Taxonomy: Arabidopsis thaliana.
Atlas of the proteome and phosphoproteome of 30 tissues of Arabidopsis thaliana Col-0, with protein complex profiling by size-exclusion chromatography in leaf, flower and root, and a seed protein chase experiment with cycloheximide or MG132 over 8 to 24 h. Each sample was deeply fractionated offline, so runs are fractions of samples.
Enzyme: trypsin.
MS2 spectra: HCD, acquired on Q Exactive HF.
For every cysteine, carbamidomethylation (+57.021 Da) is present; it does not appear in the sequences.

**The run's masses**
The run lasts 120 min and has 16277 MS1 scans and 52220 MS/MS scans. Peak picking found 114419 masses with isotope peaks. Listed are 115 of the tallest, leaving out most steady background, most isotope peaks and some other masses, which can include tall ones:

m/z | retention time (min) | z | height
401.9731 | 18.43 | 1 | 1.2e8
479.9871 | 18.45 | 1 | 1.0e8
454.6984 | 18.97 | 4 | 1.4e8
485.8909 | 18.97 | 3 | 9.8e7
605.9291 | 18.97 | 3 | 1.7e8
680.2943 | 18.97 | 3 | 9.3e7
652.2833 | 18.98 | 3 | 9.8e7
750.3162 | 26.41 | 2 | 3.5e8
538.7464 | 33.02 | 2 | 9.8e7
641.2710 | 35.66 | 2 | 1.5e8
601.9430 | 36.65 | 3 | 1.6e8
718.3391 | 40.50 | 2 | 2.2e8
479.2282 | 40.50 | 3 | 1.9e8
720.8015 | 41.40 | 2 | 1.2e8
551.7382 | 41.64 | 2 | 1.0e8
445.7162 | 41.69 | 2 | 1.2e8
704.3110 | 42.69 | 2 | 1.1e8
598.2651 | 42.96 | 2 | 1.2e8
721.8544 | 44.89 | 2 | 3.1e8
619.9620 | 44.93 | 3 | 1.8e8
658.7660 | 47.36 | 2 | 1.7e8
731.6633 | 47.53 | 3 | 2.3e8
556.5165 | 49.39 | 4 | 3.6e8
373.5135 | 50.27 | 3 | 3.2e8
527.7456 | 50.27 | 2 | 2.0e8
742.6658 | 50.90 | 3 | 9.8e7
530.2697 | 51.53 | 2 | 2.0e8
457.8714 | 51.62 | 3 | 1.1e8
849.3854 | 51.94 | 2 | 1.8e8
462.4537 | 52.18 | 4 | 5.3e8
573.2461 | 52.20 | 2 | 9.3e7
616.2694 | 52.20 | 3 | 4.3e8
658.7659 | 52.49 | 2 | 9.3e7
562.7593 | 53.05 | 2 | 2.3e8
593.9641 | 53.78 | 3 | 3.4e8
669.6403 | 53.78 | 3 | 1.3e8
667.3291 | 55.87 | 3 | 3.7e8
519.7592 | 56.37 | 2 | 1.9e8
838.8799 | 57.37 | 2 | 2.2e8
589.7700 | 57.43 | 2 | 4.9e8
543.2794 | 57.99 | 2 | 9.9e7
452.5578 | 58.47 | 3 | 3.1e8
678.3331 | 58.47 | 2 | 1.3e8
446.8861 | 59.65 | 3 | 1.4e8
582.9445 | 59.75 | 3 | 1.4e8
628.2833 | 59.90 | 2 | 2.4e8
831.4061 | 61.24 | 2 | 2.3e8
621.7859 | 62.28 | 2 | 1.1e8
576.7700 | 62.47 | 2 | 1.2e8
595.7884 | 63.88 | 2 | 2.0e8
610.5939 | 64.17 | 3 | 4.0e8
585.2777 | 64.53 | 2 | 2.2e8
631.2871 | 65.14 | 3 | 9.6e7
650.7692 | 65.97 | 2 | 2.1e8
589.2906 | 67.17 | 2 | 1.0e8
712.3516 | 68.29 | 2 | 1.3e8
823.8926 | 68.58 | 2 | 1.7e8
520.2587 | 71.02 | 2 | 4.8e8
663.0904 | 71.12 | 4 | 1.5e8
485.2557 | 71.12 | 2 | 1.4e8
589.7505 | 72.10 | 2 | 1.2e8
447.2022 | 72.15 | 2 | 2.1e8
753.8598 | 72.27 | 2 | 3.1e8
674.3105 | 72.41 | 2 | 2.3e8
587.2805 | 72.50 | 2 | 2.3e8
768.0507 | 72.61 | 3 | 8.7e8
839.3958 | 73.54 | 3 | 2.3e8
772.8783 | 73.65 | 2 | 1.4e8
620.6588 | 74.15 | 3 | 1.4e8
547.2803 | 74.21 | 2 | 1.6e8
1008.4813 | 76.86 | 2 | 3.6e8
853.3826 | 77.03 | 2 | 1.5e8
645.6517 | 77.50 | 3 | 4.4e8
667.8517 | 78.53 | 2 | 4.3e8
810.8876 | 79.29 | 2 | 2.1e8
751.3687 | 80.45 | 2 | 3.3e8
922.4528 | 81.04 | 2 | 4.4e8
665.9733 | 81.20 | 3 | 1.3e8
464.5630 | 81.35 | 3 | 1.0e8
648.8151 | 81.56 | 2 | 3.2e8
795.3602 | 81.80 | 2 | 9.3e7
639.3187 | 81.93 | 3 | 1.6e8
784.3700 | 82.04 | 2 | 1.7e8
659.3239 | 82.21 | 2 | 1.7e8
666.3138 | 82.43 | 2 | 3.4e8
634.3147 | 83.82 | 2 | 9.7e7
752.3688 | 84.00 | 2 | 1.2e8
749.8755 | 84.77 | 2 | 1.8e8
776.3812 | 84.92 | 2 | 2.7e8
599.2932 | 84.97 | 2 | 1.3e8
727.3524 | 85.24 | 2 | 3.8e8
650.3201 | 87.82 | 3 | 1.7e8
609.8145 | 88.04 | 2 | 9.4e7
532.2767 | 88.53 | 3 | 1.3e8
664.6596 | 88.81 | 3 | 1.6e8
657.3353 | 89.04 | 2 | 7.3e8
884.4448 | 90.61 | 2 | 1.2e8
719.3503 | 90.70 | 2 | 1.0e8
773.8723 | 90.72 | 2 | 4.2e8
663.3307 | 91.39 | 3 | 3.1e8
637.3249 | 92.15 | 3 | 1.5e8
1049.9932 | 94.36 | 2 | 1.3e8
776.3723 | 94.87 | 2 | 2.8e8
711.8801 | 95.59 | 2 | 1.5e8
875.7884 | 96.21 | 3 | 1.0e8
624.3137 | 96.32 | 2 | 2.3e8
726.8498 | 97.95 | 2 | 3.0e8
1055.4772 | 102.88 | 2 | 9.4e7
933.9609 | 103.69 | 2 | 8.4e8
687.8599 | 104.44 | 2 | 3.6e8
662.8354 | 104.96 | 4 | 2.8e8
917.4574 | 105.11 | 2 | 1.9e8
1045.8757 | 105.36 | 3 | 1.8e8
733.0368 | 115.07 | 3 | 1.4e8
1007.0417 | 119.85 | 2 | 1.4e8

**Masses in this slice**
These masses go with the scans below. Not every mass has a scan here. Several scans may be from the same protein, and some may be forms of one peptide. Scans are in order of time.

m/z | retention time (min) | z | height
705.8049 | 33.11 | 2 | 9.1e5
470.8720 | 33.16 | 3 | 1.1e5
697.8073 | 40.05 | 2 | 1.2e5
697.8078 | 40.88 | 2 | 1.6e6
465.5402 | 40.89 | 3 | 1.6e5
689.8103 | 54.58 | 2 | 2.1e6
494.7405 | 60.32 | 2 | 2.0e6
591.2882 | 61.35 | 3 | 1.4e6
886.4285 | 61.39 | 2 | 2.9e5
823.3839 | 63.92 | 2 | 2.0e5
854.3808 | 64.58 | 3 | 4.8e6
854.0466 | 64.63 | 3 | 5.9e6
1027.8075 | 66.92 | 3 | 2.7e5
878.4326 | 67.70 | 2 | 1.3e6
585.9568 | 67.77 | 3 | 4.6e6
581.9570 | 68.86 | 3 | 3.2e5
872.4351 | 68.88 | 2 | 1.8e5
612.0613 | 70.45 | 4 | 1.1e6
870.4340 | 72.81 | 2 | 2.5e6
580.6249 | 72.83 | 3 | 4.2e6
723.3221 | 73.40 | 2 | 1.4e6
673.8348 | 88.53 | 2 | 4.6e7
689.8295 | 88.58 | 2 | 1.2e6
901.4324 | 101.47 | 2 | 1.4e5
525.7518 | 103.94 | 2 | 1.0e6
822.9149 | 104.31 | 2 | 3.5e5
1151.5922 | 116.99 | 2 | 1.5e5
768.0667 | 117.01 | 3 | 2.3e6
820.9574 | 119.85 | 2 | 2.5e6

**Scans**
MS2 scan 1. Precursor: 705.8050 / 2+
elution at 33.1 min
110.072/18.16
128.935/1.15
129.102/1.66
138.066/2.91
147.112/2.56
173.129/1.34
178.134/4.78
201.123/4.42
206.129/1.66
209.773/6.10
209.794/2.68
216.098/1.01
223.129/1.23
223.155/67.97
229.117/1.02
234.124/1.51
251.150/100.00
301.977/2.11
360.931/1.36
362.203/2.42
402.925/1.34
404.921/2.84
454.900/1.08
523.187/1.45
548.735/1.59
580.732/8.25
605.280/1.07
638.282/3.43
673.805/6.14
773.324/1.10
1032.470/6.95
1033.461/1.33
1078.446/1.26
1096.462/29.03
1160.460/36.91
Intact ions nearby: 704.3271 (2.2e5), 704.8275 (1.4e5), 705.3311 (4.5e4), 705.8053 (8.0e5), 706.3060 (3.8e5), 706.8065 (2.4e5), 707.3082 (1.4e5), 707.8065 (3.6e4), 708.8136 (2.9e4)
Annotated peaks: 147.112 [y1], 362.203 [y3], 638.282 [y5], 1160.460 [y9], 580.732 [y9²⁺], 251.150 [b2], 773.324 [b6], 129.102 [y1-H2O], 1096.462 [y9-CH4SO], 548.735 [y9-CH4SO²⁺], 223.155 [a2], 673.805 [parent-CH4SO²⁺], 216.098 [internal-SQ], 523.187 [internal-PM[Oxidation]YD], 110.072 [imm. H]
Putative peptide: HLPM[Oxidation]YDEM[Oxidation]SQK - probable

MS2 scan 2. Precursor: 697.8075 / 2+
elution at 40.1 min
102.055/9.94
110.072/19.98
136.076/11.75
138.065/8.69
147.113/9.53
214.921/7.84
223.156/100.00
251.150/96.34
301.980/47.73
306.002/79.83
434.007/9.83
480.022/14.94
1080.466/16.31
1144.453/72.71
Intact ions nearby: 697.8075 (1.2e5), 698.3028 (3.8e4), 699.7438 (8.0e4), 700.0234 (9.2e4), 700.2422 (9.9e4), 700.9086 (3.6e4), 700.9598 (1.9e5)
Annotated peaks: 147.113 [y1], 1144.453 [y9], 251.150 [b2], 1080.466 [y9-CH4SO], 223.156 [a2], 102.055 [imm. E], 110.072 [imm. H], 136.076 [imm. Y]
Putative peptide: HLPMYDEM[Oxidation]SQK - possible; alternatively HLPM[Oxidation]YDEMSQK - unlikely
Localization is not certain.

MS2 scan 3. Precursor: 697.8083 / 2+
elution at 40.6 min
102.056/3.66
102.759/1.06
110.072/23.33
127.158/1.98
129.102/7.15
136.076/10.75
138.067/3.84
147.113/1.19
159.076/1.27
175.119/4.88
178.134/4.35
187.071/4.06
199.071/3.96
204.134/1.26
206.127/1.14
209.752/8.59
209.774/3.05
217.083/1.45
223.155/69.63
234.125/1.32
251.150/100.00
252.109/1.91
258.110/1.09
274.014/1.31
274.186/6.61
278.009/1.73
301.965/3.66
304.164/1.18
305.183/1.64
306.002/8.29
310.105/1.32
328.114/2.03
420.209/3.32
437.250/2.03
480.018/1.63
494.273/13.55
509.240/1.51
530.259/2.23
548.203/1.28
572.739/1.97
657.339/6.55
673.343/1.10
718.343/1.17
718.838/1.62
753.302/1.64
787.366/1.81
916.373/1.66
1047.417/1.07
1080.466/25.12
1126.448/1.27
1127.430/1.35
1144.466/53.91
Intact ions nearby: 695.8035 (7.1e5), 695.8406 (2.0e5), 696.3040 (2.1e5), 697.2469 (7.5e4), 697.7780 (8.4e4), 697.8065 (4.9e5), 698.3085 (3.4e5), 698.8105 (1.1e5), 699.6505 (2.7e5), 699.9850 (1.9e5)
Relative to scan 1, the neutral mass is about 15.99 Da lighter. Recurring here: that scan's b2 and y1. Moved by the same mass, divided by the ion's charge: scan 1's y9 to 1144.466, y9²⁺ to 572.739.
Annotated peaks: 147.113 [y1], 509.240 [y4], 753.302 [y6], 916.373 [y7], 1047.417 [y8], 1144.466 [y9], 572.739 [y9²⁺], 251.150 [b2], 129.102 [y1-H2O], 1080.466 [y9-CH4SO], 1126.448 [y9-H2O], 1127.430 [y9-NH3], 223.155 [a2], 102.056 [imm. E], 110.072 [imm. H], 136.076 [imm. Y]
Putative peptide: HLPMYDEM[Oxidation]SQK - confident

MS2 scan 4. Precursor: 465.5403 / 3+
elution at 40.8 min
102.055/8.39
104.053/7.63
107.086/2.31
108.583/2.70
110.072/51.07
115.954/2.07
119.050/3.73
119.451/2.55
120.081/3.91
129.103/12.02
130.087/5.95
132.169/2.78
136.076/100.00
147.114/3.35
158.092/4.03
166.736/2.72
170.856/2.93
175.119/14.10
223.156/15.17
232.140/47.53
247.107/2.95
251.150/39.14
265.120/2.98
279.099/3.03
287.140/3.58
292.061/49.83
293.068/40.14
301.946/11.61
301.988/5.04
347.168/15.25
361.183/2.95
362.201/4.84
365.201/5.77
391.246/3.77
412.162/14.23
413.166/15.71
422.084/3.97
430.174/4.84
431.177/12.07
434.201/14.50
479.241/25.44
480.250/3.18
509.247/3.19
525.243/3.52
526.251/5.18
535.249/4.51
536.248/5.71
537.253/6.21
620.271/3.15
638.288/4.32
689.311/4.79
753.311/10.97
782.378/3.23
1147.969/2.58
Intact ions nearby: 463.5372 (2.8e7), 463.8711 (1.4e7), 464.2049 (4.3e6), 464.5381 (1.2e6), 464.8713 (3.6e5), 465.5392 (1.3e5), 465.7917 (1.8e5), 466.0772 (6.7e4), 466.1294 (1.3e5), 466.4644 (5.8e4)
Same neutral mass as scan 3, in a different charge state and at about the same time. Shared peaks include scan 3's b2, y1, y4 and y6.
Annotated peaks: 147.114 [y1], 362.201 [y3], 509.247 [y4], 638.288 [y5], 753.311 [y6], 251.150 [b2], 479.241 [b4], 129.103 [y1-H2O], 130.087 [y1-NH3], 620.271 [y5-H2O], 689.311 [y6-CH4SO], 223.156 [a2], 279.099 [internal-YD], 102.055 [imm. E], 104.053 [imm. M], 110.072 [imm. H], 136.076 [imm. Y]
Putative peptide: HLPMYDEM[Oxidation]SQK - confident

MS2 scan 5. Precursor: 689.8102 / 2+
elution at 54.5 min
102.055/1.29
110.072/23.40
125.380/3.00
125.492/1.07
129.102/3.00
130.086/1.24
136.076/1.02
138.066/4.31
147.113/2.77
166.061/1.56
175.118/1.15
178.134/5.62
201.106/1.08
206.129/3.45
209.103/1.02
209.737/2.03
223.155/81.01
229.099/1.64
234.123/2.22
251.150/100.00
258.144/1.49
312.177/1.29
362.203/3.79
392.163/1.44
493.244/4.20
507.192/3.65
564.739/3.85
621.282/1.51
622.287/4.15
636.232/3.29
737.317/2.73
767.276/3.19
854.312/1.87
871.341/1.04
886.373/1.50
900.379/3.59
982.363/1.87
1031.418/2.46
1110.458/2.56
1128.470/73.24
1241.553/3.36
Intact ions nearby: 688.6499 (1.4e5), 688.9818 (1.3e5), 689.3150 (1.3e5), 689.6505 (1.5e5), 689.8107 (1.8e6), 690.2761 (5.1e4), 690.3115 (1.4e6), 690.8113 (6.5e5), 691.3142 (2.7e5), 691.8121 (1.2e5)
Compared with scan 4, the neutral mass is about 15.99 Da lighter. The peaks in common include that scan's b2, y1 and y3. Moved by the same mass: that scan's y4 to 493.244, y5 to 622.287, y6 to 737.317.
Annotated peaks: 147.113 [y1], 362.203 [y3], 493.244 [y4], 622.287 [y5], 737.317 [y6], 900.379 [y7], 1031.418 [y8], 1128.470 [y9], 564.739 [y9²⁺], 1241.553 [y10], 621.282 [y10²⁺], 251.150 [b2], 886.373 [b7], 129.102 [y1-H2O], 130.086 [y1-NH3], 258.144 [y2-NH3], 1110.458 [y9-H2O], 223.155 [a2], 201.106 [internal-PM-CO], 229.099 [internal-PM], 392.163 [internal-PMY], 507.192 [internal-PMYD], 636.232 [internal-PMYDE], 767.276 [internal-PMYDEM], 102.055 [imm. E], 110.072 [imm. H], 136.076 [imm. Y]
Putative peptide: HLPMYDEMSQK - confident

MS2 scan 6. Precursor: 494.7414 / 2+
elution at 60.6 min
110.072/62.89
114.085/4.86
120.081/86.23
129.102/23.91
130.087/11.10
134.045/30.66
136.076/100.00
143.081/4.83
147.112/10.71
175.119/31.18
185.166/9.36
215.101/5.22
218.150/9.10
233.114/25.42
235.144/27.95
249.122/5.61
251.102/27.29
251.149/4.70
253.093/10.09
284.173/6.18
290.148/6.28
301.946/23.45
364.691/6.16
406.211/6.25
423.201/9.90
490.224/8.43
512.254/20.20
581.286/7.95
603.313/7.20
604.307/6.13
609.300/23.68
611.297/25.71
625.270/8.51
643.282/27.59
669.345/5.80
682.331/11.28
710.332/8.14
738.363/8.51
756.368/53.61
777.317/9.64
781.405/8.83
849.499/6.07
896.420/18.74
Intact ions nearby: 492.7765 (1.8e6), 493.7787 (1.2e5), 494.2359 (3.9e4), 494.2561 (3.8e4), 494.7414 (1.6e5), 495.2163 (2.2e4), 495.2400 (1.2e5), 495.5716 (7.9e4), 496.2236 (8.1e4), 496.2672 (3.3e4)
Annotated peaks: 134.045 [y1], 233.114 [y2], 643.282 [b6], 756.368 [b7], 215.101 [y2-H2O], 625.270 [b6-H2O], 738.363 [b7-H2O], 110.072 [imm. H], 120.081 [imm. F]
Putative peptide: FDGHSVLVD - confident

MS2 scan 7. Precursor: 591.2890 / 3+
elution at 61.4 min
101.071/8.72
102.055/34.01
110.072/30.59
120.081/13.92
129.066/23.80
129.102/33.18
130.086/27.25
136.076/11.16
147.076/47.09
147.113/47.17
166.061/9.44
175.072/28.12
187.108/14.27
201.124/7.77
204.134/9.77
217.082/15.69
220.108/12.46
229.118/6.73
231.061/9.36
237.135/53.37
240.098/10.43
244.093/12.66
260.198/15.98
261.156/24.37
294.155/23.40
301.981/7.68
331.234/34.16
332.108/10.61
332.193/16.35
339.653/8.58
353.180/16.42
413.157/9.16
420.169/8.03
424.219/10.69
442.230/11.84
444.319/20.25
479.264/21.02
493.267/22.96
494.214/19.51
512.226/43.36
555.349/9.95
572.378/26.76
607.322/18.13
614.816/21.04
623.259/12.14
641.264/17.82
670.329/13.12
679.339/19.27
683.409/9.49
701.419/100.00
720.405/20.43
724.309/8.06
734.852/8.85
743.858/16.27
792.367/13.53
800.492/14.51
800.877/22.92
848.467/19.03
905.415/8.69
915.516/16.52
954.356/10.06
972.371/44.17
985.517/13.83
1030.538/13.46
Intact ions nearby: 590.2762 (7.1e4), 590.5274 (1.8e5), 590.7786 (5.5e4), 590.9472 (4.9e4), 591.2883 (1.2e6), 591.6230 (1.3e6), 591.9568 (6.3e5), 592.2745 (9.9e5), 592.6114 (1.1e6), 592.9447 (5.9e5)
Annotated peaks: 147.113 [y1], 260.198 [y2], 331.234 [y3], 444.319 [y4], 572.378 [y5], 701.419 [y6], 800.492 [y7], 915.516 [y8], 1030.538 [y9], 237.135 [b2], 294.155 [b3], 512.226 [b4], 641.264 [b5], 972.371 [b8], 129.102 [y1-H2O], 130.086 [y1-NH3], 555.349 [y5-NH3], 683.409 [y6-H2O], 494.214 [b4-H2O], 623.259 [b5-H2O], 724.309 [b6-H2O], 420.169 [b7-H2O²⁺], 954.356 [b8-H2O], 201.124 [internal-VE-CO], 217.082 [internal-TD], 229.118 [internal-VE], 231.061 [internal-DD], 332.108 [internal-TDD], 413.157 [internal-HGW[Dioxidation]], 442.230 [internal-EQIA], 101.071 [imm. Q], 102.055 [imm. E], 110.072 [imm. H]
Putative peptide: VHGW[Dioxidation]ETDDVEQIAIK - probable

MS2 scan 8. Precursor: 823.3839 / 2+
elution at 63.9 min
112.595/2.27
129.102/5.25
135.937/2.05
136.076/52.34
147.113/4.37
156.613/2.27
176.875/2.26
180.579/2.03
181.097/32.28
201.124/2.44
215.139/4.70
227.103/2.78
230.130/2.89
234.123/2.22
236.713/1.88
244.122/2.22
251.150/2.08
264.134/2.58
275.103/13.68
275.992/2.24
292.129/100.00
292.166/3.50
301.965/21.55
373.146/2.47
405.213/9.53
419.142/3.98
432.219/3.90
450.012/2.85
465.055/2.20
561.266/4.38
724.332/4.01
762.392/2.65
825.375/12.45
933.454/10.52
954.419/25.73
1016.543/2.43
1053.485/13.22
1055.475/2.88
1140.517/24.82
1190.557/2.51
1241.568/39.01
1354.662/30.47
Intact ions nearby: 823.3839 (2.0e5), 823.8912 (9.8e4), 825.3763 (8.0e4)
Annotated peaks: 432.219 [y3], 561.266 [y4], 724.332 [y5], 825.375 [y6], 954.419 [y7], 1053.485 [y8], 1140.517 [y9], 1241.568 [y10], 1354.662 [y11], 292.129 [b2], 405.213 [b3], 275.103 [b2-NH3], 264.134 [a2], 215.139 [internal-IT], 136.076 [imm. Y]
Putative peptide: YQITSVETYEQER - probable

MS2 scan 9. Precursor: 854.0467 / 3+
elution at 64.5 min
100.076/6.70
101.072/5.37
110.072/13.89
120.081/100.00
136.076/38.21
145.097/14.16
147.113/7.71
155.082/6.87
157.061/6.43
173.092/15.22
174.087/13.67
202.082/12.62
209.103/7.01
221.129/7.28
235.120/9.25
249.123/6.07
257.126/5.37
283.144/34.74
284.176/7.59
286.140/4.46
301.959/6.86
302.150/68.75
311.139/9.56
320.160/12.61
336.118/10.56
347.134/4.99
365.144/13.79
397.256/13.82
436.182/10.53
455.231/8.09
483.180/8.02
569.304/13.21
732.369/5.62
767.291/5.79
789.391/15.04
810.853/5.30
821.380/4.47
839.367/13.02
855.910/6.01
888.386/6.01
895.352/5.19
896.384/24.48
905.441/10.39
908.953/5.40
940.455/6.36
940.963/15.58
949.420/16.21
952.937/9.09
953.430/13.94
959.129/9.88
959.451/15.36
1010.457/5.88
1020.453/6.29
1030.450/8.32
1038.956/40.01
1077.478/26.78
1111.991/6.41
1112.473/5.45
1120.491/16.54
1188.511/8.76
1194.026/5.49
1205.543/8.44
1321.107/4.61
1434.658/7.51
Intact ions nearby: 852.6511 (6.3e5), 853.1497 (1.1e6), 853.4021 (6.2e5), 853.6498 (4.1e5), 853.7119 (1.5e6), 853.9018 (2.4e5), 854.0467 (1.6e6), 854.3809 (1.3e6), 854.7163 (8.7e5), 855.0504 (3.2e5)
Annotated peaks: 147.113 [y1], 284.176 [y2], 397.256 [y3], 569.304 [y5], 732.369 [y6], 789.391 [y7], 949.420 [y8], 1020.453 [y9], 1077.478 [y10], 1205.543 [y11], 1434.658 [y13], 810.853 [y15²⁺], 839.367 [y16²⁺], 896.384 [y17²⁺], 952.937 [y18²⁺], 1010.457 [y19²⁺], 1038.956 [y20²⁺], 1120.491 [y21²⁺], 1194.026 [y22²⁺], 173.092 [b2], 320.160 [b3], 1188.511 [y11-NH3], 1030.450 [y20-NH3²⁺], 155.082 [b2-H2O], 302.150 [b3-H2O], 145.097 [a2], 221.129 [internal-TF-CO], 249.123 [internal-TF], 257.126 [internal-QQ], 283.144 [internal-FY-CO], 286.140 [internal-GDI], 311.139 [internal-FY], 336.118 [internal-YGD], 101.072 [imm. Q], 110.072 [imm. H], 120.081 [imm. F], 136.076 [imm. Y]
Putative peptide: ATFYGDINGGETQQGACGYGDLHK isolated at M+1 - confident

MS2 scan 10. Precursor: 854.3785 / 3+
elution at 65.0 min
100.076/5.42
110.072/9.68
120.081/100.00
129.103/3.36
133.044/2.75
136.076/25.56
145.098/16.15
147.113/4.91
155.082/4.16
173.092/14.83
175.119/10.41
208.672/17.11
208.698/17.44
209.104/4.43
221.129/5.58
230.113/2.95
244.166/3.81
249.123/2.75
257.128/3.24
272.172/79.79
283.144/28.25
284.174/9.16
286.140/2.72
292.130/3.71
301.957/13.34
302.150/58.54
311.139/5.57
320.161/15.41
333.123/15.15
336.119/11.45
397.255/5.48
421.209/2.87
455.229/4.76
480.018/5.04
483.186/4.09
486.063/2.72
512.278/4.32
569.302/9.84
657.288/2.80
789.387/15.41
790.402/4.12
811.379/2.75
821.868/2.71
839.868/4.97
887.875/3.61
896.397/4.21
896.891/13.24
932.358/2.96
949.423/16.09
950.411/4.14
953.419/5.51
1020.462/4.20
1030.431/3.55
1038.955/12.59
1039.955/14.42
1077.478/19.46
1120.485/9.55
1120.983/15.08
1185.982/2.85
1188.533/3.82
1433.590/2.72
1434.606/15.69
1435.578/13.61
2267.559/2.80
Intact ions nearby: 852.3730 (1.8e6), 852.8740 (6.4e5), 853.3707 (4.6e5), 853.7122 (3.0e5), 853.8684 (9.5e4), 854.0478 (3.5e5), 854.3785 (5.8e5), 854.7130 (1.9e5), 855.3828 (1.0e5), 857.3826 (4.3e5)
Annotated peaks: 147.113 [y1], 284.174 [y2], 397.255 [y3], 512.278 [y4], 569.302 [y5], 789.387 [y7], 949.423 [y8], 1020.462 [y9], 1077.478 [y10], 896.397 [y17²⁺], 1038.955 [y20²⁺], 1120.485 [y21²⁺], 173.092 [b2], 320.161 [b3], 129.103 [y1-H2O], 887.875 [y17-NH3²⁺], 1030.431 [y20-NH3²⁺], 155.082 [b2-H2O], 302.150 [b3-H2O], 145.098 [a2], 221.129 [internal-TF-CO], 230.113 [internal-TQ], 249.123 [internal-TF], 283.144 [internal-FY-CO], 286.140 [internal-GDI], 311.139 [internal-FY], 336.119 [internal-YGD], 483.186 [internal-FYGD], 110.072 [imm. H], 120.081 [imm. F], 133.044 [imm. C(cam)], 136.076 [imm. Y], 896.891 [y17²⁺ M+1], 1120.983 [y21²⁺ M+1]
Putative peptide: ATFYGDINGGETQQGACGYGDLHK isolated at M+2 - likely; alternatively ATFYGDIN[Deamidated]GGETQQGACGYGDLHK isolated at M+1 - unlikely; alternatively ATFYGDINGGETQQ[Deamidated]GACGYGDLHK isolated at M+1 - unlikely; alternatively ATFYGDINGGETQ[Deamidated]QGACGYGDLHK isolated at M+1 - unlikely
Deamidation and a 13C precursor both add about 1 Da.

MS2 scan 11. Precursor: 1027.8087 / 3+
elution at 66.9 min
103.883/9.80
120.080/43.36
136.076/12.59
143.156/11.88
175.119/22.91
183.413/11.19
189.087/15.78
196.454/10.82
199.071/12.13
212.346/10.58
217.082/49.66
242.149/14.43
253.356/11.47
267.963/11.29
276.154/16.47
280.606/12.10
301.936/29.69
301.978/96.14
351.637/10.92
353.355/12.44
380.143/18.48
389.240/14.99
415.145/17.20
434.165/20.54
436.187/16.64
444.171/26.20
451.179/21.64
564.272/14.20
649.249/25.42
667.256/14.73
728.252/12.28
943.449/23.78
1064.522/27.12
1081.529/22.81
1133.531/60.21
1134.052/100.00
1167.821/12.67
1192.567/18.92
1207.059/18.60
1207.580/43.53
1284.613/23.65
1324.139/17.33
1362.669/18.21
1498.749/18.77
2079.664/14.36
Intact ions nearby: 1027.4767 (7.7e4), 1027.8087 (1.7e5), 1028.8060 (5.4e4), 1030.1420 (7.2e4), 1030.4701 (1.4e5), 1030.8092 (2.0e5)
Annotated peaks: 175.119 [y1], 943.449 [y8], 1133.531 [y19²⁺], 1207.059 [y20²⁺], 1324.139 [y22²⁺], 217.082 [b2], 667.256 [b6], 199.071 [b2-H2O], 415.145 [b4-H2O], 649.249 [b6-H2O], 189.087 [a2], 380.143 [internal-SEY], 451.179 [internal-SEYA], 120.080 [imm. F], 136.076 [imm. Y]
Putative peptide: SESEYAFPISDEQTTHWKPQQQASER isolated at M+2 - possible

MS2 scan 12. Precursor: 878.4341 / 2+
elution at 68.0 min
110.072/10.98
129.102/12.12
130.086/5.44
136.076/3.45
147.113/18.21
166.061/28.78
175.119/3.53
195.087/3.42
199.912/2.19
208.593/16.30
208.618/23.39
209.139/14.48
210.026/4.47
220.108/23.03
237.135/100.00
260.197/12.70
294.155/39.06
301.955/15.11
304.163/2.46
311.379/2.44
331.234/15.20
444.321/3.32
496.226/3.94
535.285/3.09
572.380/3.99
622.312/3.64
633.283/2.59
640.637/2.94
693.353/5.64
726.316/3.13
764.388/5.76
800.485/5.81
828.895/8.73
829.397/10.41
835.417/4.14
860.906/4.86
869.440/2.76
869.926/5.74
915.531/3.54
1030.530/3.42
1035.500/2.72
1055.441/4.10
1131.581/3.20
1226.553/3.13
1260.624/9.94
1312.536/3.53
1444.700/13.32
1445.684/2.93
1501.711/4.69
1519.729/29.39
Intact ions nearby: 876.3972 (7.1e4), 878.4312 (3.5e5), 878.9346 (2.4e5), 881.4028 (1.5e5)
Relative to scan 7, this peptide measures about 15.99 Da lighter. The peaks in common include that scan's y1, y2, y3, y4, y5, y7, y8 and y9. Moved by the same mass: that scan's b4 to 496.226.
Annotated peaks: 147.113 [y1], 260.197 [y2], 331.234 [y3], 444.321 [y4], 572.380 [y5], 800.485 [y7], 915.531 [y8], 1030.530 [y9], 1131.581 [y10], 1260.624 [y11], 1519.729 [y13], 828.895 [y14²⁺], 237.135 [b2], 294.155 [b3], 496.226 [b4], 726.316 [b6], 1055.441 [b9], 1312.536 [b11], 129.102 [y1-H2O], 130.086 [y1-NH3], 622.312 [y11-NH3²⁺], 1444.700 [y12-H2O], 1445.684 [y12-NH3], 1501.711 [y13-H2O], 209.139 [a2], 869.440 [parent-H2O²⁺], 869.926 [parent-NH3²⁺], 195.087 [internal-HG], 110.072 [imm. H], 829.397 [y14²⁺ M+1]
Putative peptide: VHGW[Oxidation]ETDDVEQIAIK - probable

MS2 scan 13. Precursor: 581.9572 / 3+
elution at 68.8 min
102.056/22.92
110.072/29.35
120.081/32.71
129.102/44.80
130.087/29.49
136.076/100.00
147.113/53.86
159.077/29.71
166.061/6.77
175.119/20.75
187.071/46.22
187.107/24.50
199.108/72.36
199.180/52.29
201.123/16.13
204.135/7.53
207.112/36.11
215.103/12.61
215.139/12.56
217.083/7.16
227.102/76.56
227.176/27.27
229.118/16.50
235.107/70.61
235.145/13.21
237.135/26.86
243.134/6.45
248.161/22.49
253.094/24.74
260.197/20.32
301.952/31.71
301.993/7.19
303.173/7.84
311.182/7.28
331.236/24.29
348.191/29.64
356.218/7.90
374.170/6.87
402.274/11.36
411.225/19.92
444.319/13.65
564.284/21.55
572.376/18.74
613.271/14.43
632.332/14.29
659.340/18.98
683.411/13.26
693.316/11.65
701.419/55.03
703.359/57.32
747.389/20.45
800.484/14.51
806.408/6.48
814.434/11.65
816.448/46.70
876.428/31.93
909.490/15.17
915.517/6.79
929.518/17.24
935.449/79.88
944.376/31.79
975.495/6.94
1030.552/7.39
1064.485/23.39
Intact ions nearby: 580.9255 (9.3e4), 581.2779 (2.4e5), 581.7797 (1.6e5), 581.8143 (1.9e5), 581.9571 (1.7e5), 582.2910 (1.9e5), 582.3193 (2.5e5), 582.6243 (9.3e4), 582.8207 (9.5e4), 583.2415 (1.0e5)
Against scan 12, the neutral mass is about 12.00 Da lighter. Shared peaks include scan 12's y1, y2, y3, y4, y5, y7, y8 and y9.
Annotated peaks: 147.113 [y1], 260.197 [y2], 331.236 [y3], 444.319 [y4], 572.376 [y5], 701.419 [y6], 800.484 [y7], 915.517 [y8], 1030.552 [y9], 237.135 [b2], 613.271 [b5], 944.376 [b8], 129.102 [y1-H2O], 130.087 [y1-NH3], 683.411 [y6-H2O], 102.056 [imm. E], 110.072 [imm. H]
Putative peptide: VHGW[Trp->Kynurenin]ETDDVEQIAIK - probable

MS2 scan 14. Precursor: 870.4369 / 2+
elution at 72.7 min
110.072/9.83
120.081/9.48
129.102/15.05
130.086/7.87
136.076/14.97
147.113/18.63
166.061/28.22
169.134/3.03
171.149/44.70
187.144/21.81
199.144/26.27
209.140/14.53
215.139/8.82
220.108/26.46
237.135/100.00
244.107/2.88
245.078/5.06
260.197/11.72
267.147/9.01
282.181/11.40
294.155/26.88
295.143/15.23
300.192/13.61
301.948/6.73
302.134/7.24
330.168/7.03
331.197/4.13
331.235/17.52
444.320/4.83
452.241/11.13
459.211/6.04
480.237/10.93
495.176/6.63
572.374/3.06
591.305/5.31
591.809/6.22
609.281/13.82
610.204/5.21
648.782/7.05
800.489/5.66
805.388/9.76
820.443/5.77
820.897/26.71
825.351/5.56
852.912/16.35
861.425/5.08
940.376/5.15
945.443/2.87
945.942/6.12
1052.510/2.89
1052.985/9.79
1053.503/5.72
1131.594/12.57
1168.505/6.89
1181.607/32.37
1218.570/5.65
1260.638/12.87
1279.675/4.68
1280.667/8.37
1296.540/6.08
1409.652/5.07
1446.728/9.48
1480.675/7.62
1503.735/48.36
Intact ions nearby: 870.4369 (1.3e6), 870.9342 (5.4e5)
Relative to scan 13, the neutral mass is about 3.99 Da lighter. The peaks in common include scan 13's b2, y1, y2, y3, y4, y5 and y7. Moved by the same mass: scan 13's b5 to 609.281, b8 to 940.376.
Annotated peaks: 147.113 [y1], 260.197 [y2], 331.235 [y3], 444.320 [y4], 572.374 [y5], 800.489 [y7], 1131.594 [y10], 1260.638 [y11], 1446.728 [y12], 1503.735 [y13], 820.897 [y14²⁺], 237.135 [b2], 294.155 [b3], 480.237 [b4], 609.281 [b5], 825.351 [b7], 940.376 [b8], 1168.505 [b10], 1296.540 [b11], 648.782 [b11²⁺], 1409.652 [b12], 1480.675 [b13], 129.102 [y1-H2O], 130.086 [y1-NH3], 209.140 [a2], 452.241 [a4], 861.425 [parent-H2O²⁺], 244.107 [internal-GW], 110.072 [imm. H]
Putative peptide: VHGWETDDVEQIAIK - confident

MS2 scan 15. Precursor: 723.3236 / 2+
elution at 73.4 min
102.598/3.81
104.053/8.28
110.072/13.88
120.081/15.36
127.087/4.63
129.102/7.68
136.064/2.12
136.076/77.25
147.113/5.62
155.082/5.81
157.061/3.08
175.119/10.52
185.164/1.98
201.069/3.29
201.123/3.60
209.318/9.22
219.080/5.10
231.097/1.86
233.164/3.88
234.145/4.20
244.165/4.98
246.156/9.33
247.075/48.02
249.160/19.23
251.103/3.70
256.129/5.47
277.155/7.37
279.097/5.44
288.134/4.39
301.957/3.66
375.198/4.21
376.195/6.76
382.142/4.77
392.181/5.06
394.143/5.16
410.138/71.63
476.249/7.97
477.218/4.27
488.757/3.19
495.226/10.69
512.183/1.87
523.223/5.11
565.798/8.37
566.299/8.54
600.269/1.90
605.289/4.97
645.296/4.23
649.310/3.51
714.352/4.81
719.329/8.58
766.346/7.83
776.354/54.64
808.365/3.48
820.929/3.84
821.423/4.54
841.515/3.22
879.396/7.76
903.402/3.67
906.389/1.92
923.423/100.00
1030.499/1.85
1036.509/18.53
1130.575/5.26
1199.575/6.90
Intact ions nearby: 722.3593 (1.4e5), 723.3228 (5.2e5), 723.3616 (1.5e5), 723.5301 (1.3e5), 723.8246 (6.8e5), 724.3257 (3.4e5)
Annotated peaks: 175.119 [y1], 246.156 [y2], 375.198 [y3], 476.249 [y4], 605.289 [y5], 719.329 [y6], 776.354 [y7], 923.423 [y8], 1036.509 [y9], 1199.575 [y10], 247.075 [b2], 410.138 [b3], 523.223 [b4], 906.389 [y8-NH3], 219.080 [a2], 382.142 [a3], 495.226 [a4], 231.097 [internal-ET], 249.160 [internal-YI-CO], 251.103 [internal-DY-CO], 277.155 [internal-YI], 279.097 [internal-DY], 392.181 [internal-DYI], 104.053 [imm. M], 120.081 [imm. F], 136.076 [imm. Y]
Putative peptide: MDYIFGNETEAR - confident

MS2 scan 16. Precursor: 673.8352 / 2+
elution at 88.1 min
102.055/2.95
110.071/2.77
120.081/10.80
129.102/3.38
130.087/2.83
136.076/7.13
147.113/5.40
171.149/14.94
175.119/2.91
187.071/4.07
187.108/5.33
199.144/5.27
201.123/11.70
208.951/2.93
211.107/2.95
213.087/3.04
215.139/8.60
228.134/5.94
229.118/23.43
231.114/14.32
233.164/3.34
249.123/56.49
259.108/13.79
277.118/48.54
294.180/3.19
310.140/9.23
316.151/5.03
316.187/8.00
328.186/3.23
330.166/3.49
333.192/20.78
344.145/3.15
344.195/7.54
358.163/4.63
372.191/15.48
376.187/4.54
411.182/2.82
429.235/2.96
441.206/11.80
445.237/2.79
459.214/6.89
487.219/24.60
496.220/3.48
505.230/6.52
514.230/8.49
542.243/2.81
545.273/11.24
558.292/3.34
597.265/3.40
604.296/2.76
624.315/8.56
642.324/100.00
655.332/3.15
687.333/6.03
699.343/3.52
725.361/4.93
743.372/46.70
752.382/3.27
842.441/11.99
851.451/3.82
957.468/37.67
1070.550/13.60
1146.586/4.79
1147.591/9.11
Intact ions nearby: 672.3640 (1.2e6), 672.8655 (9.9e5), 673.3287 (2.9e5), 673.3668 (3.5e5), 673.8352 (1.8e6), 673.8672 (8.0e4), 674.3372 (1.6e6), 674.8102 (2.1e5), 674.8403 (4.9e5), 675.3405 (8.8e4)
Annotated peaks: 147.113 [y1], 333.192 [y2], 545.273 [y4], 642.324 [y5], 743.372 [y6], 372.191 [y6²⁺], 842.441 [y7], 957.468 [y8], 1070.550 [y9], 277.118 [b2], 505.230 [b4], 604.296 [b5], 129.102 [y1-H2O], 130.087 [y1-NH3], 624.315 [y5-H2O], 725.361 [y6-H2O], 259.108 [b2-H2O], 487.219 [b4-H2O], 687.333 [b6-H2O], 102.055 [a1], 249.123 [a2], 201.123 [internal-VT], 213.087 [internal-PD], 229.118 [internal-ID], 310.140 [internal-PPD], 316.151 [internal-DVT], 328.186 [internal-IDV], 376.187 [internal-FID], 429.235 [internal-IDVT], 496.220 [internal-PPDW], 120.081 [imm. F]
Putative peptide: EFIDVTPPDWK - confident

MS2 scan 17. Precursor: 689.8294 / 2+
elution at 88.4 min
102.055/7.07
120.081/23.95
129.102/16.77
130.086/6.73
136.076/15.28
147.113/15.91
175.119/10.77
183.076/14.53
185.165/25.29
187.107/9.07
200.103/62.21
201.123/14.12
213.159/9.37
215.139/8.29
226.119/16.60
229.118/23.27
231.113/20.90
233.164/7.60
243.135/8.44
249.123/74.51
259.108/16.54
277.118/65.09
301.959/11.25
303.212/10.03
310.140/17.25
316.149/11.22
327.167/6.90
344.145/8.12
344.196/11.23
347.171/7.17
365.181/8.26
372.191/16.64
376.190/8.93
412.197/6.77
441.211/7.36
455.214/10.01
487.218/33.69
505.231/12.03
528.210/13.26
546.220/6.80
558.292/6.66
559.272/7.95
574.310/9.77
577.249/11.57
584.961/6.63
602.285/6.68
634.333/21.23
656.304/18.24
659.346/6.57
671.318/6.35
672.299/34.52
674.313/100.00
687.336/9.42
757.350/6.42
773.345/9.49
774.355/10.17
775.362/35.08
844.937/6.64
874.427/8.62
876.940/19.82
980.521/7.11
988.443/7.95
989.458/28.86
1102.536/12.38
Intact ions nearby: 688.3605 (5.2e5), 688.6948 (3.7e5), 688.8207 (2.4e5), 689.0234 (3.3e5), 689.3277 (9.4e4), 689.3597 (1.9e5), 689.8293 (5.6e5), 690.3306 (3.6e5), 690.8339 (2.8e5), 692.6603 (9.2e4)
Against scan 16, the neutral mass is about 31.99 Da heavier. Shared peaks include scan 16's b2, b4 and y1. Moved by the same mass: that scan's y2 to 365.181, y5 to 674.313, y6 to 775.362, y7 to 874.427, y8 to 989.458.
Annotated peaks: 147.113 [y1], 365.181 [y2], 674.313 [y5], 775.362 [y6], 874.427 [y7], 989.458 [y8], 1102.536 [y9], 277.118 [b2], 505.231 [b4], 129.102 [y1-H2O], 130.086 [y1-NH3], 347.171 [y2-H2O], 656.304 [y5-H2O], 757.350 [y6-H2O], 259.108 [b2-H2O], 372.191 [b3-H2O], 487.218 [b4-H2O], 687.336 [b6-H2O], 102.055 [a1], 249.123 [a2], 201.123 [internal-VT], 229.118 [internal-ID], 310.140 [internal-PPD], 316.149 [internal-DVT], 528.210 [internal-PPDW[Dioxidation]], 120.081 [imm. F]
Putative peptide: EFIDVTPPDW[Dioxidation]K - probable

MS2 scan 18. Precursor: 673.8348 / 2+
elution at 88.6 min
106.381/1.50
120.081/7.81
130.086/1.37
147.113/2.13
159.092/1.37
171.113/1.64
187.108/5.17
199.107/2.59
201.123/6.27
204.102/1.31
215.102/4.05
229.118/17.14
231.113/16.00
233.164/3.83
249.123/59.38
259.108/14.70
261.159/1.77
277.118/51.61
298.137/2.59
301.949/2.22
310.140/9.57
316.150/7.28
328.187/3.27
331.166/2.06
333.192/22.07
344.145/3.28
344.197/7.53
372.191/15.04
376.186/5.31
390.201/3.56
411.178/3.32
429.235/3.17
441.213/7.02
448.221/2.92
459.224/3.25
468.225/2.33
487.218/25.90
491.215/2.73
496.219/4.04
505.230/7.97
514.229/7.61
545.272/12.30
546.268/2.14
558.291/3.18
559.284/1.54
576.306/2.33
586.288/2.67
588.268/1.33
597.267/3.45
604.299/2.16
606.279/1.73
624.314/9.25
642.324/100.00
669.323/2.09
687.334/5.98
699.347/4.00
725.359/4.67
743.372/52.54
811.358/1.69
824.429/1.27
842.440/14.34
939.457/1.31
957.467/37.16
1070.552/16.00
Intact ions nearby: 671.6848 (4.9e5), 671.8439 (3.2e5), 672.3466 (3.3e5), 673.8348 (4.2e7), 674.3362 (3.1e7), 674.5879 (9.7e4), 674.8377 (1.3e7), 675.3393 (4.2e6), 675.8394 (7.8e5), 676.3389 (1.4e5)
The same precursor as scan 16. Shared peaks include that scan's y2, y4, y5, y6, y6²⁺, y7, y8 and y9.
Annotated peaks: 147.113 [y1], 333.192 [y2], 448.221 [y3], 545.272 [y4], 642.324 [y5], 743.372 [y6], 372.191 [y6²⁺], 842.440 [y7], 957.467 [y8], 1070.552 [y9], 277.118 [b2], 390.201 [b3], 505.230 [b4], 604.299 [b5], 130.086 [y1-NH3], 624.314 [y5-H2O], 725.359 [y6-H2O], 824.429 [y7-H2O], 939.457 [y8-H2O], 259.108 [b2-H2O], 487.218 [b4-H2O], 586.288 [b5-H2O], 687.334 [b6-H2O], 249.123 [a2], 576.306 [a5], 171.113 [internal-TP-CO], 187.108 [internal-DV-CO], 199.107 [internal-TP], 201.123 [internal-VT], 215.102 [internal-DV], 229.118 [internal-ID], 233.164 [internal-FI-CO], 261.159 [internal-FI], 298.137 [internal-DVT-H2O], 310.140 [internal-PPD], 316.150 [internal-DVT], 328.187 [internal-IDV], 376.186 [internal-FID], 429.235 [internal-IDVT], 496.219 [internal-PPDW], 120.081 [imm. F], 159.092 [imm. W]
Putative peptide: EFIDVTPPDWK - confident

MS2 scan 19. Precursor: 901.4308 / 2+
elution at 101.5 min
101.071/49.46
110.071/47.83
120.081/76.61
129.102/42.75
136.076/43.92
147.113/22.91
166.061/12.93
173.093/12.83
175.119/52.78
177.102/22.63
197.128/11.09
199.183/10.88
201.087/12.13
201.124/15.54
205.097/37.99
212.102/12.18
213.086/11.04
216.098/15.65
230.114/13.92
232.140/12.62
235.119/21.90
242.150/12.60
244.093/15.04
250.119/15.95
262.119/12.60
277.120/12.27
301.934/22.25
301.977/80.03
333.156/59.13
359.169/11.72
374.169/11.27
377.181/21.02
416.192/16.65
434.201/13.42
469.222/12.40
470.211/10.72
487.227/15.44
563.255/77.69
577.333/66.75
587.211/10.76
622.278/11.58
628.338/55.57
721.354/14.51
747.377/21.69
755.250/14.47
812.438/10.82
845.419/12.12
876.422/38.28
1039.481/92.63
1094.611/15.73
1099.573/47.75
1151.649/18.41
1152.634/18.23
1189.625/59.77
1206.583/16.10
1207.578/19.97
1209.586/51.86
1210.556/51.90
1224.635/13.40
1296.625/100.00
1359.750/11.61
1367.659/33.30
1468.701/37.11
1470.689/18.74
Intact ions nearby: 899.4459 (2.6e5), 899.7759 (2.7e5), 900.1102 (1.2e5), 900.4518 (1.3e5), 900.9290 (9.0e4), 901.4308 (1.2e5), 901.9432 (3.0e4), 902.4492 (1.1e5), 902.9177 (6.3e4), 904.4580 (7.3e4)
Annotated peaks: 175.119 [y1], 377.181 [y3], 563.255 [y4], 747.377 [y6], 876.422 [y7], 1039.481 [y8], 1209.586 [y10], 1296.625 [y11], 1367.659 [y12], 1468.701 [y13], 205.097 [b2], 333.156 [b3], 434.201 [b4], 359.169 [y3-H2O], 416.192 [b4-H2O], 487.227 [b5-H2O], 177.102 [a2], 173.093 [internal-TA], 201.087 [internal-EA], 212.102 [internal-QT-H2O], 216.098 [internal-ASG], 230.114 [internal-QT], 101.071 [imm. Q], 120.081 [imm. F], 136.076 [imm. Y]
Putative peptide: GFQTASGIYEAIWSDR isolated at M+1 - confident

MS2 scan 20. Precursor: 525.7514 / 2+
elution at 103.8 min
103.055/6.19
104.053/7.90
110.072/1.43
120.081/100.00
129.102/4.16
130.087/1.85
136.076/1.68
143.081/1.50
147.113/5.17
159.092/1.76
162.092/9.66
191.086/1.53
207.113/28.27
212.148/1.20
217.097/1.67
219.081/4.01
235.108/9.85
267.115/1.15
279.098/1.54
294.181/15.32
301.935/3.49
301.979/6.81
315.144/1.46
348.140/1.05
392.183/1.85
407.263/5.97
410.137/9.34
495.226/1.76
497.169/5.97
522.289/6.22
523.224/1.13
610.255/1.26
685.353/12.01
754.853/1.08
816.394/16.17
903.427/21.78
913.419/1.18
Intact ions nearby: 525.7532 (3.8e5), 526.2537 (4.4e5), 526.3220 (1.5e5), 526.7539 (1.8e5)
Annotated peaks: 147.113 [y1], 294.181 [y2], 407.263 [y3], 522.289 [y4], 685.353 [y5], 816.394 [y6], 903.427 [y7], 235.108 [b2], 129.102 [y1-H2O], 130.087 [y1-NH3], 217.097 [b2-H2O], 348.140 [b3-H2O], 207.113 [a2], 191.086 [internal-SM-CO], 219.081 [internal-SM], 279.098 [internal-YD], 392.183 [internal-YDI], 410.137 [internal-MYD], 497.169 [internal-SMYD], 523.224 [internal-MYDI], 104.053 [imm. M], 120.081 [imm. F], 136.076 [imm. Y]
Putative peptide: FSMYDIFK - confident

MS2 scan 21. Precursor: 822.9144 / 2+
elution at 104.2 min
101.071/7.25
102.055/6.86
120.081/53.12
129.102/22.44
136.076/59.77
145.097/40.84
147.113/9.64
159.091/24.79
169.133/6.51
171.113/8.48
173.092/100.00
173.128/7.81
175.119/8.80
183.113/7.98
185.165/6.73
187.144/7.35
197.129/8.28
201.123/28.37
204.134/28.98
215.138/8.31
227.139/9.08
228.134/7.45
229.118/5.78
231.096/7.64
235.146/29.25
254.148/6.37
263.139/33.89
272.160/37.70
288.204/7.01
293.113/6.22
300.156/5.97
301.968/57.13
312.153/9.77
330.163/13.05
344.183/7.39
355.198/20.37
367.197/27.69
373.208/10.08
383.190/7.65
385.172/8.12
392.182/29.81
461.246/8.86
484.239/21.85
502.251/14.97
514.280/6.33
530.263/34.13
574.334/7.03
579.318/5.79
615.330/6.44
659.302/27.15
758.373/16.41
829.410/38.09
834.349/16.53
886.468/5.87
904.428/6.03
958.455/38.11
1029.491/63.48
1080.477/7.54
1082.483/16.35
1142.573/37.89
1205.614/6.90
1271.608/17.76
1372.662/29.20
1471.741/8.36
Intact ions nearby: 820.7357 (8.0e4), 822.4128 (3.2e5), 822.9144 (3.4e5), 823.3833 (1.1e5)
Annotated peaks: 147.113 [y1], 204.134 [y2], 367.197 [y3], 530.263 [y4], 659.302 [y5], 758.373 [y6], 829.410 [y7], 958.455 [y8], 1029.491 [y9], 1142.573 [y10], 1271.608 [y11], 1372.662 [y12], 1471.741 [y13], 173.092 [b2], 272.160 [b3], 373.208 [b4], 502.251 [b5], 615.330 [b6], 129.102 [y1-H2O], 254.148 [b3-H2O], 355.198 [b4-H2O], 484.239 [b5-H2O], 145.097 [a2], 171.113 [internal-AV], 173.128 [internal-VT-CO], 183.113 [internal-VT-H2O], 201.123 [internal-VT], 229.118 [internal-VE], 231.096 [internal-TE], 293.113 [internal-EY], 300.156 [internal-EAV], 344.183 [internal-TEL], 392.182 [internal-VEY], 102.055 [imm. E], 136.076 [imm. Y]
Putative peptide: TAVTELAEAVEYYGK isolated at M+1 - confident

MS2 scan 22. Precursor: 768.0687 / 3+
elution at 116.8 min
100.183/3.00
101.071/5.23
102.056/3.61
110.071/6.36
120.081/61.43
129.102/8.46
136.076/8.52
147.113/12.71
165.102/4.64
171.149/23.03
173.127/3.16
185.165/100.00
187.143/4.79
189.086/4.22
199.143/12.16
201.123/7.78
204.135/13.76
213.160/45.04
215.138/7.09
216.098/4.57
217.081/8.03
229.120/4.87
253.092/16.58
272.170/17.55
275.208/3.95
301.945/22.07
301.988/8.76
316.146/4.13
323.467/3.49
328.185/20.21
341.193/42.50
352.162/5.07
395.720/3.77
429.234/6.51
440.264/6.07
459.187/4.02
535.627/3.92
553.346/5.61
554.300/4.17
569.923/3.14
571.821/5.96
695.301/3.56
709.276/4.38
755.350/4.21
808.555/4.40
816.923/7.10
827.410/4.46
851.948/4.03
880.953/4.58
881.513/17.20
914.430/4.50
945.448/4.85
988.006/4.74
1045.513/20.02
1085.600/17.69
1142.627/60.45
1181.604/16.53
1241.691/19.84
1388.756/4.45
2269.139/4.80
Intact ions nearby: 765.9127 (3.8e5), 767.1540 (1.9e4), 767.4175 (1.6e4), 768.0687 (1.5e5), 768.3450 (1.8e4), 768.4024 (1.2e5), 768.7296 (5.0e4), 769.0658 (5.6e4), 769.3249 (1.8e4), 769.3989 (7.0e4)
Annotated peaks: 147.113 [y1], 204.135 [y2], 341.193 [y3], 440.264 [y4], 553.346 [y5], 881.513 [y8], 1085.600 [y10], 1142.627 [y11], 571.821 [y11²⁺], 1241.691 [y12], 1388.756 [y13], 851.948 [y17²⁺], 988.006 [y20²⁺], 1045.513 [y21²⁺], 213.160 [b2], 328.185 [b3], 429.234 [b4], 914.430 [b10], 129.102 [y1-H2O], 185.165 [a2], 173.127 [internal-LS-CO], 189.086 [internal-DT-CO], 201.123 [internal-LS], 216.098 [internal-TN], 217.081 [internal-DT], 101.071 [imm. Q], 110.071 [imm. H], 120.081 [imm. F]
Putative peptide: LVDTNGAGDAFVGGFLSQLVHGK - confident

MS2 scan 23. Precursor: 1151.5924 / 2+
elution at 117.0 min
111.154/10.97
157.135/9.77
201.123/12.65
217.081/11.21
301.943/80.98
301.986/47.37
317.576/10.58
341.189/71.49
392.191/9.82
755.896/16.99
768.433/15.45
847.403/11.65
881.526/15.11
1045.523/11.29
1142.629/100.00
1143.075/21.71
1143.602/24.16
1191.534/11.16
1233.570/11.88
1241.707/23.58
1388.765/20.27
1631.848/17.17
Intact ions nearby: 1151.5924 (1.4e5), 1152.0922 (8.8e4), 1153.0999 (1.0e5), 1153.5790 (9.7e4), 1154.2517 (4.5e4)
The same neutral mass as scan 22, in a different charge state and at about the same time. The peaks in common include that scan's y3, y8, y11, y12, y13 and y21²⁺.
Annotated peaks: 341.189 [y3], 768.433 [y7], 881.526 [y8], 1142.629 [y11], 1241.707 [y12], 1388.765 [y13], 1631.848 [y16], 1045.523 [y21²⁺], 1143.075 [parent-NH3²⁺], 201.123 [internal-LS], 217.081 [internal-DT]
Putative peptide: LVDTNGAGDAFVGGFLSQLVHGK - probable

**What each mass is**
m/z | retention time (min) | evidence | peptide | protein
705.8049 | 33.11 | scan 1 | HLPM[Oxidation]YDEM[Oxidation]SQK | ADK1
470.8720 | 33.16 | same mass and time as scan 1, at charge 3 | HLPM[Oxidation]YDEM[Oxidation]SQK | ADK1
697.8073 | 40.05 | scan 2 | HLPMYDEM[Oxidation]SQK (only a guess) | ADK1, if the peptide is right
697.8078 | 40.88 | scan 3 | HLPMYDEM[Oxidation]SQK | ADK1
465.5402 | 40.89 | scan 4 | HLPMYDEM[Oxidation]SQK | ADK1
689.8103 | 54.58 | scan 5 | HLPMYDEMSQK | ADK1
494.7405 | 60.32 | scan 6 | FDGHSVLVD | Phospholipase-like protein (PEARLI 4) family protein (A0A5S9WZT4)
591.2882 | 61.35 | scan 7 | VHGW[Dioxidation]ETDDVEQIAIK | ADK1
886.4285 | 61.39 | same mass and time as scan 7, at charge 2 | VHGW[Dioxidation]ETDDVEQIAIK | ADK1
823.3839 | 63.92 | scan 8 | YQITSVETYEQER | Phospholipase-like protein (PEARLI 4) family protein (A0A5S9WZT4)
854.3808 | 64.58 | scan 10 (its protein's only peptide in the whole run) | ATFYGDINGGETQQGACGYGDLHK isolated at M+2 (uncertain) | EXPA24 (rests on one peptide)
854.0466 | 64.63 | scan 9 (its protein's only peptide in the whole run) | ATFYGDINGGETQQGACGYGDLHK isolated at M+1 | EXPA24 (rests on one peptide)
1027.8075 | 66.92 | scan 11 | SESEYAFPISDEQTTHWKPQQQASER isolated at M+2 (uncertain) | Phospholipase-like protein (PEARLI 4) family protein (A0A5S9WZT4), if the peptide is right
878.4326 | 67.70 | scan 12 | VHGW[Oxidation]ETDDVEQIAIK | ADK1
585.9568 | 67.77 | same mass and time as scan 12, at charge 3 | VHGW[Oxidation]ETDDVEQIAIK | ADK1
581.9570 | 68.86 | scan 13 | VHGW[Trp->Kynurenin]ETDDVEQIAIK | ADK1
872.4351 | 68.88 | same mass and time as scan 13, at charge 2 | VHGW[Trp->Kynurenin]ETDDVEQIAIK | ADK1
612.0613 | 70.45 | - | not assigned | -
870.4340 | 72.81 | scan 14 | VHGWETDDVEQIAIK | ADK1
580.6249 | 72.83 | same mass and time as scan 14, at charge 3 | VHGWETDDVEQIAIK | ADK1
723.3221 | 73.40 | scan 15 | MDYIFGNETEAR | ADK1
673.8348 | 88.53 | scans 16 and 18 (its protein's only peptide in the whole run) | EFIDVTPPDWK | EXPA24 (rests on one peptide)
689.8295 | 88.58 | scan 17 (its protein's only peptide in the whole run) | EFIDVTPPDW[Dioxidation]K | EXPA24 (rests on one peptide)
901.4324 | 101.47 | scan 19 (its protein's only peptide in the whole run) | GFQTASGIYEAIWSDR isolated at M+1 | Non-lysosomal glucosylceramidase (A0A5S9XRL0) (rests on one peptide)
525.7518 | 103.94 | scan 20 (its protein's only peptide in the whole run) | FSMYDIFK | Non-lysosomal glucosylceramidase (A0A5S9XRL0) (rests on one peptide)
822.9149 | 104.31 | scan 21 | TAVTELAEAVEYYGK isolated at M+1 | Phospholipase-like protein (PEARLI 4) family protein (A0A5S9WZT4)
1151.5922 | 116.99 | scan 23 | LVDTNGAGDAFVGGFLSQLVHGK | ADK1
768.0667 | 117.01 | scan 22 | LVDTNGAGDAFVGGFLSQLVHGK | ADK1
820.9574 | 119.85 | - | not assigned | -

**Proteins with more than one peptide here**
- Scans 1, 3, 4, 5, 7, 12, 13, 14, 15, 22 and 23: 4 peptides of Adenosine kinase 1 (ADK1, Q9SF85). These scans cover residues 46-56, 216-227, 232-246 and 291-313 of its 344 residues. Scan 2 may belong here too.
- Scans 6, 8 and 21: 3 peptides of Phospholipase-like protein (PEARLI 4) family protein (C24_LOCUS8322, A0A5S9WZT4). These scans cover residues 311-323, 451-465 and 539-547 of its 547 residues. Scan 11 may belong here too.
- Scans 9, 10, 16, 17 and 18: 2 peptides of Expansin-A24 (EXPA24, Q9FL76). These scans cover residues 95-118 and 290-300 of its 312 residues.
- Scans 19 and 20: 2 peptides of Non-lysosomal glucosylceramidase (C24_LOCUS17486, A0A5S9XRL0). These scans cover residues 70-77 and 806-821 of its 922 residues.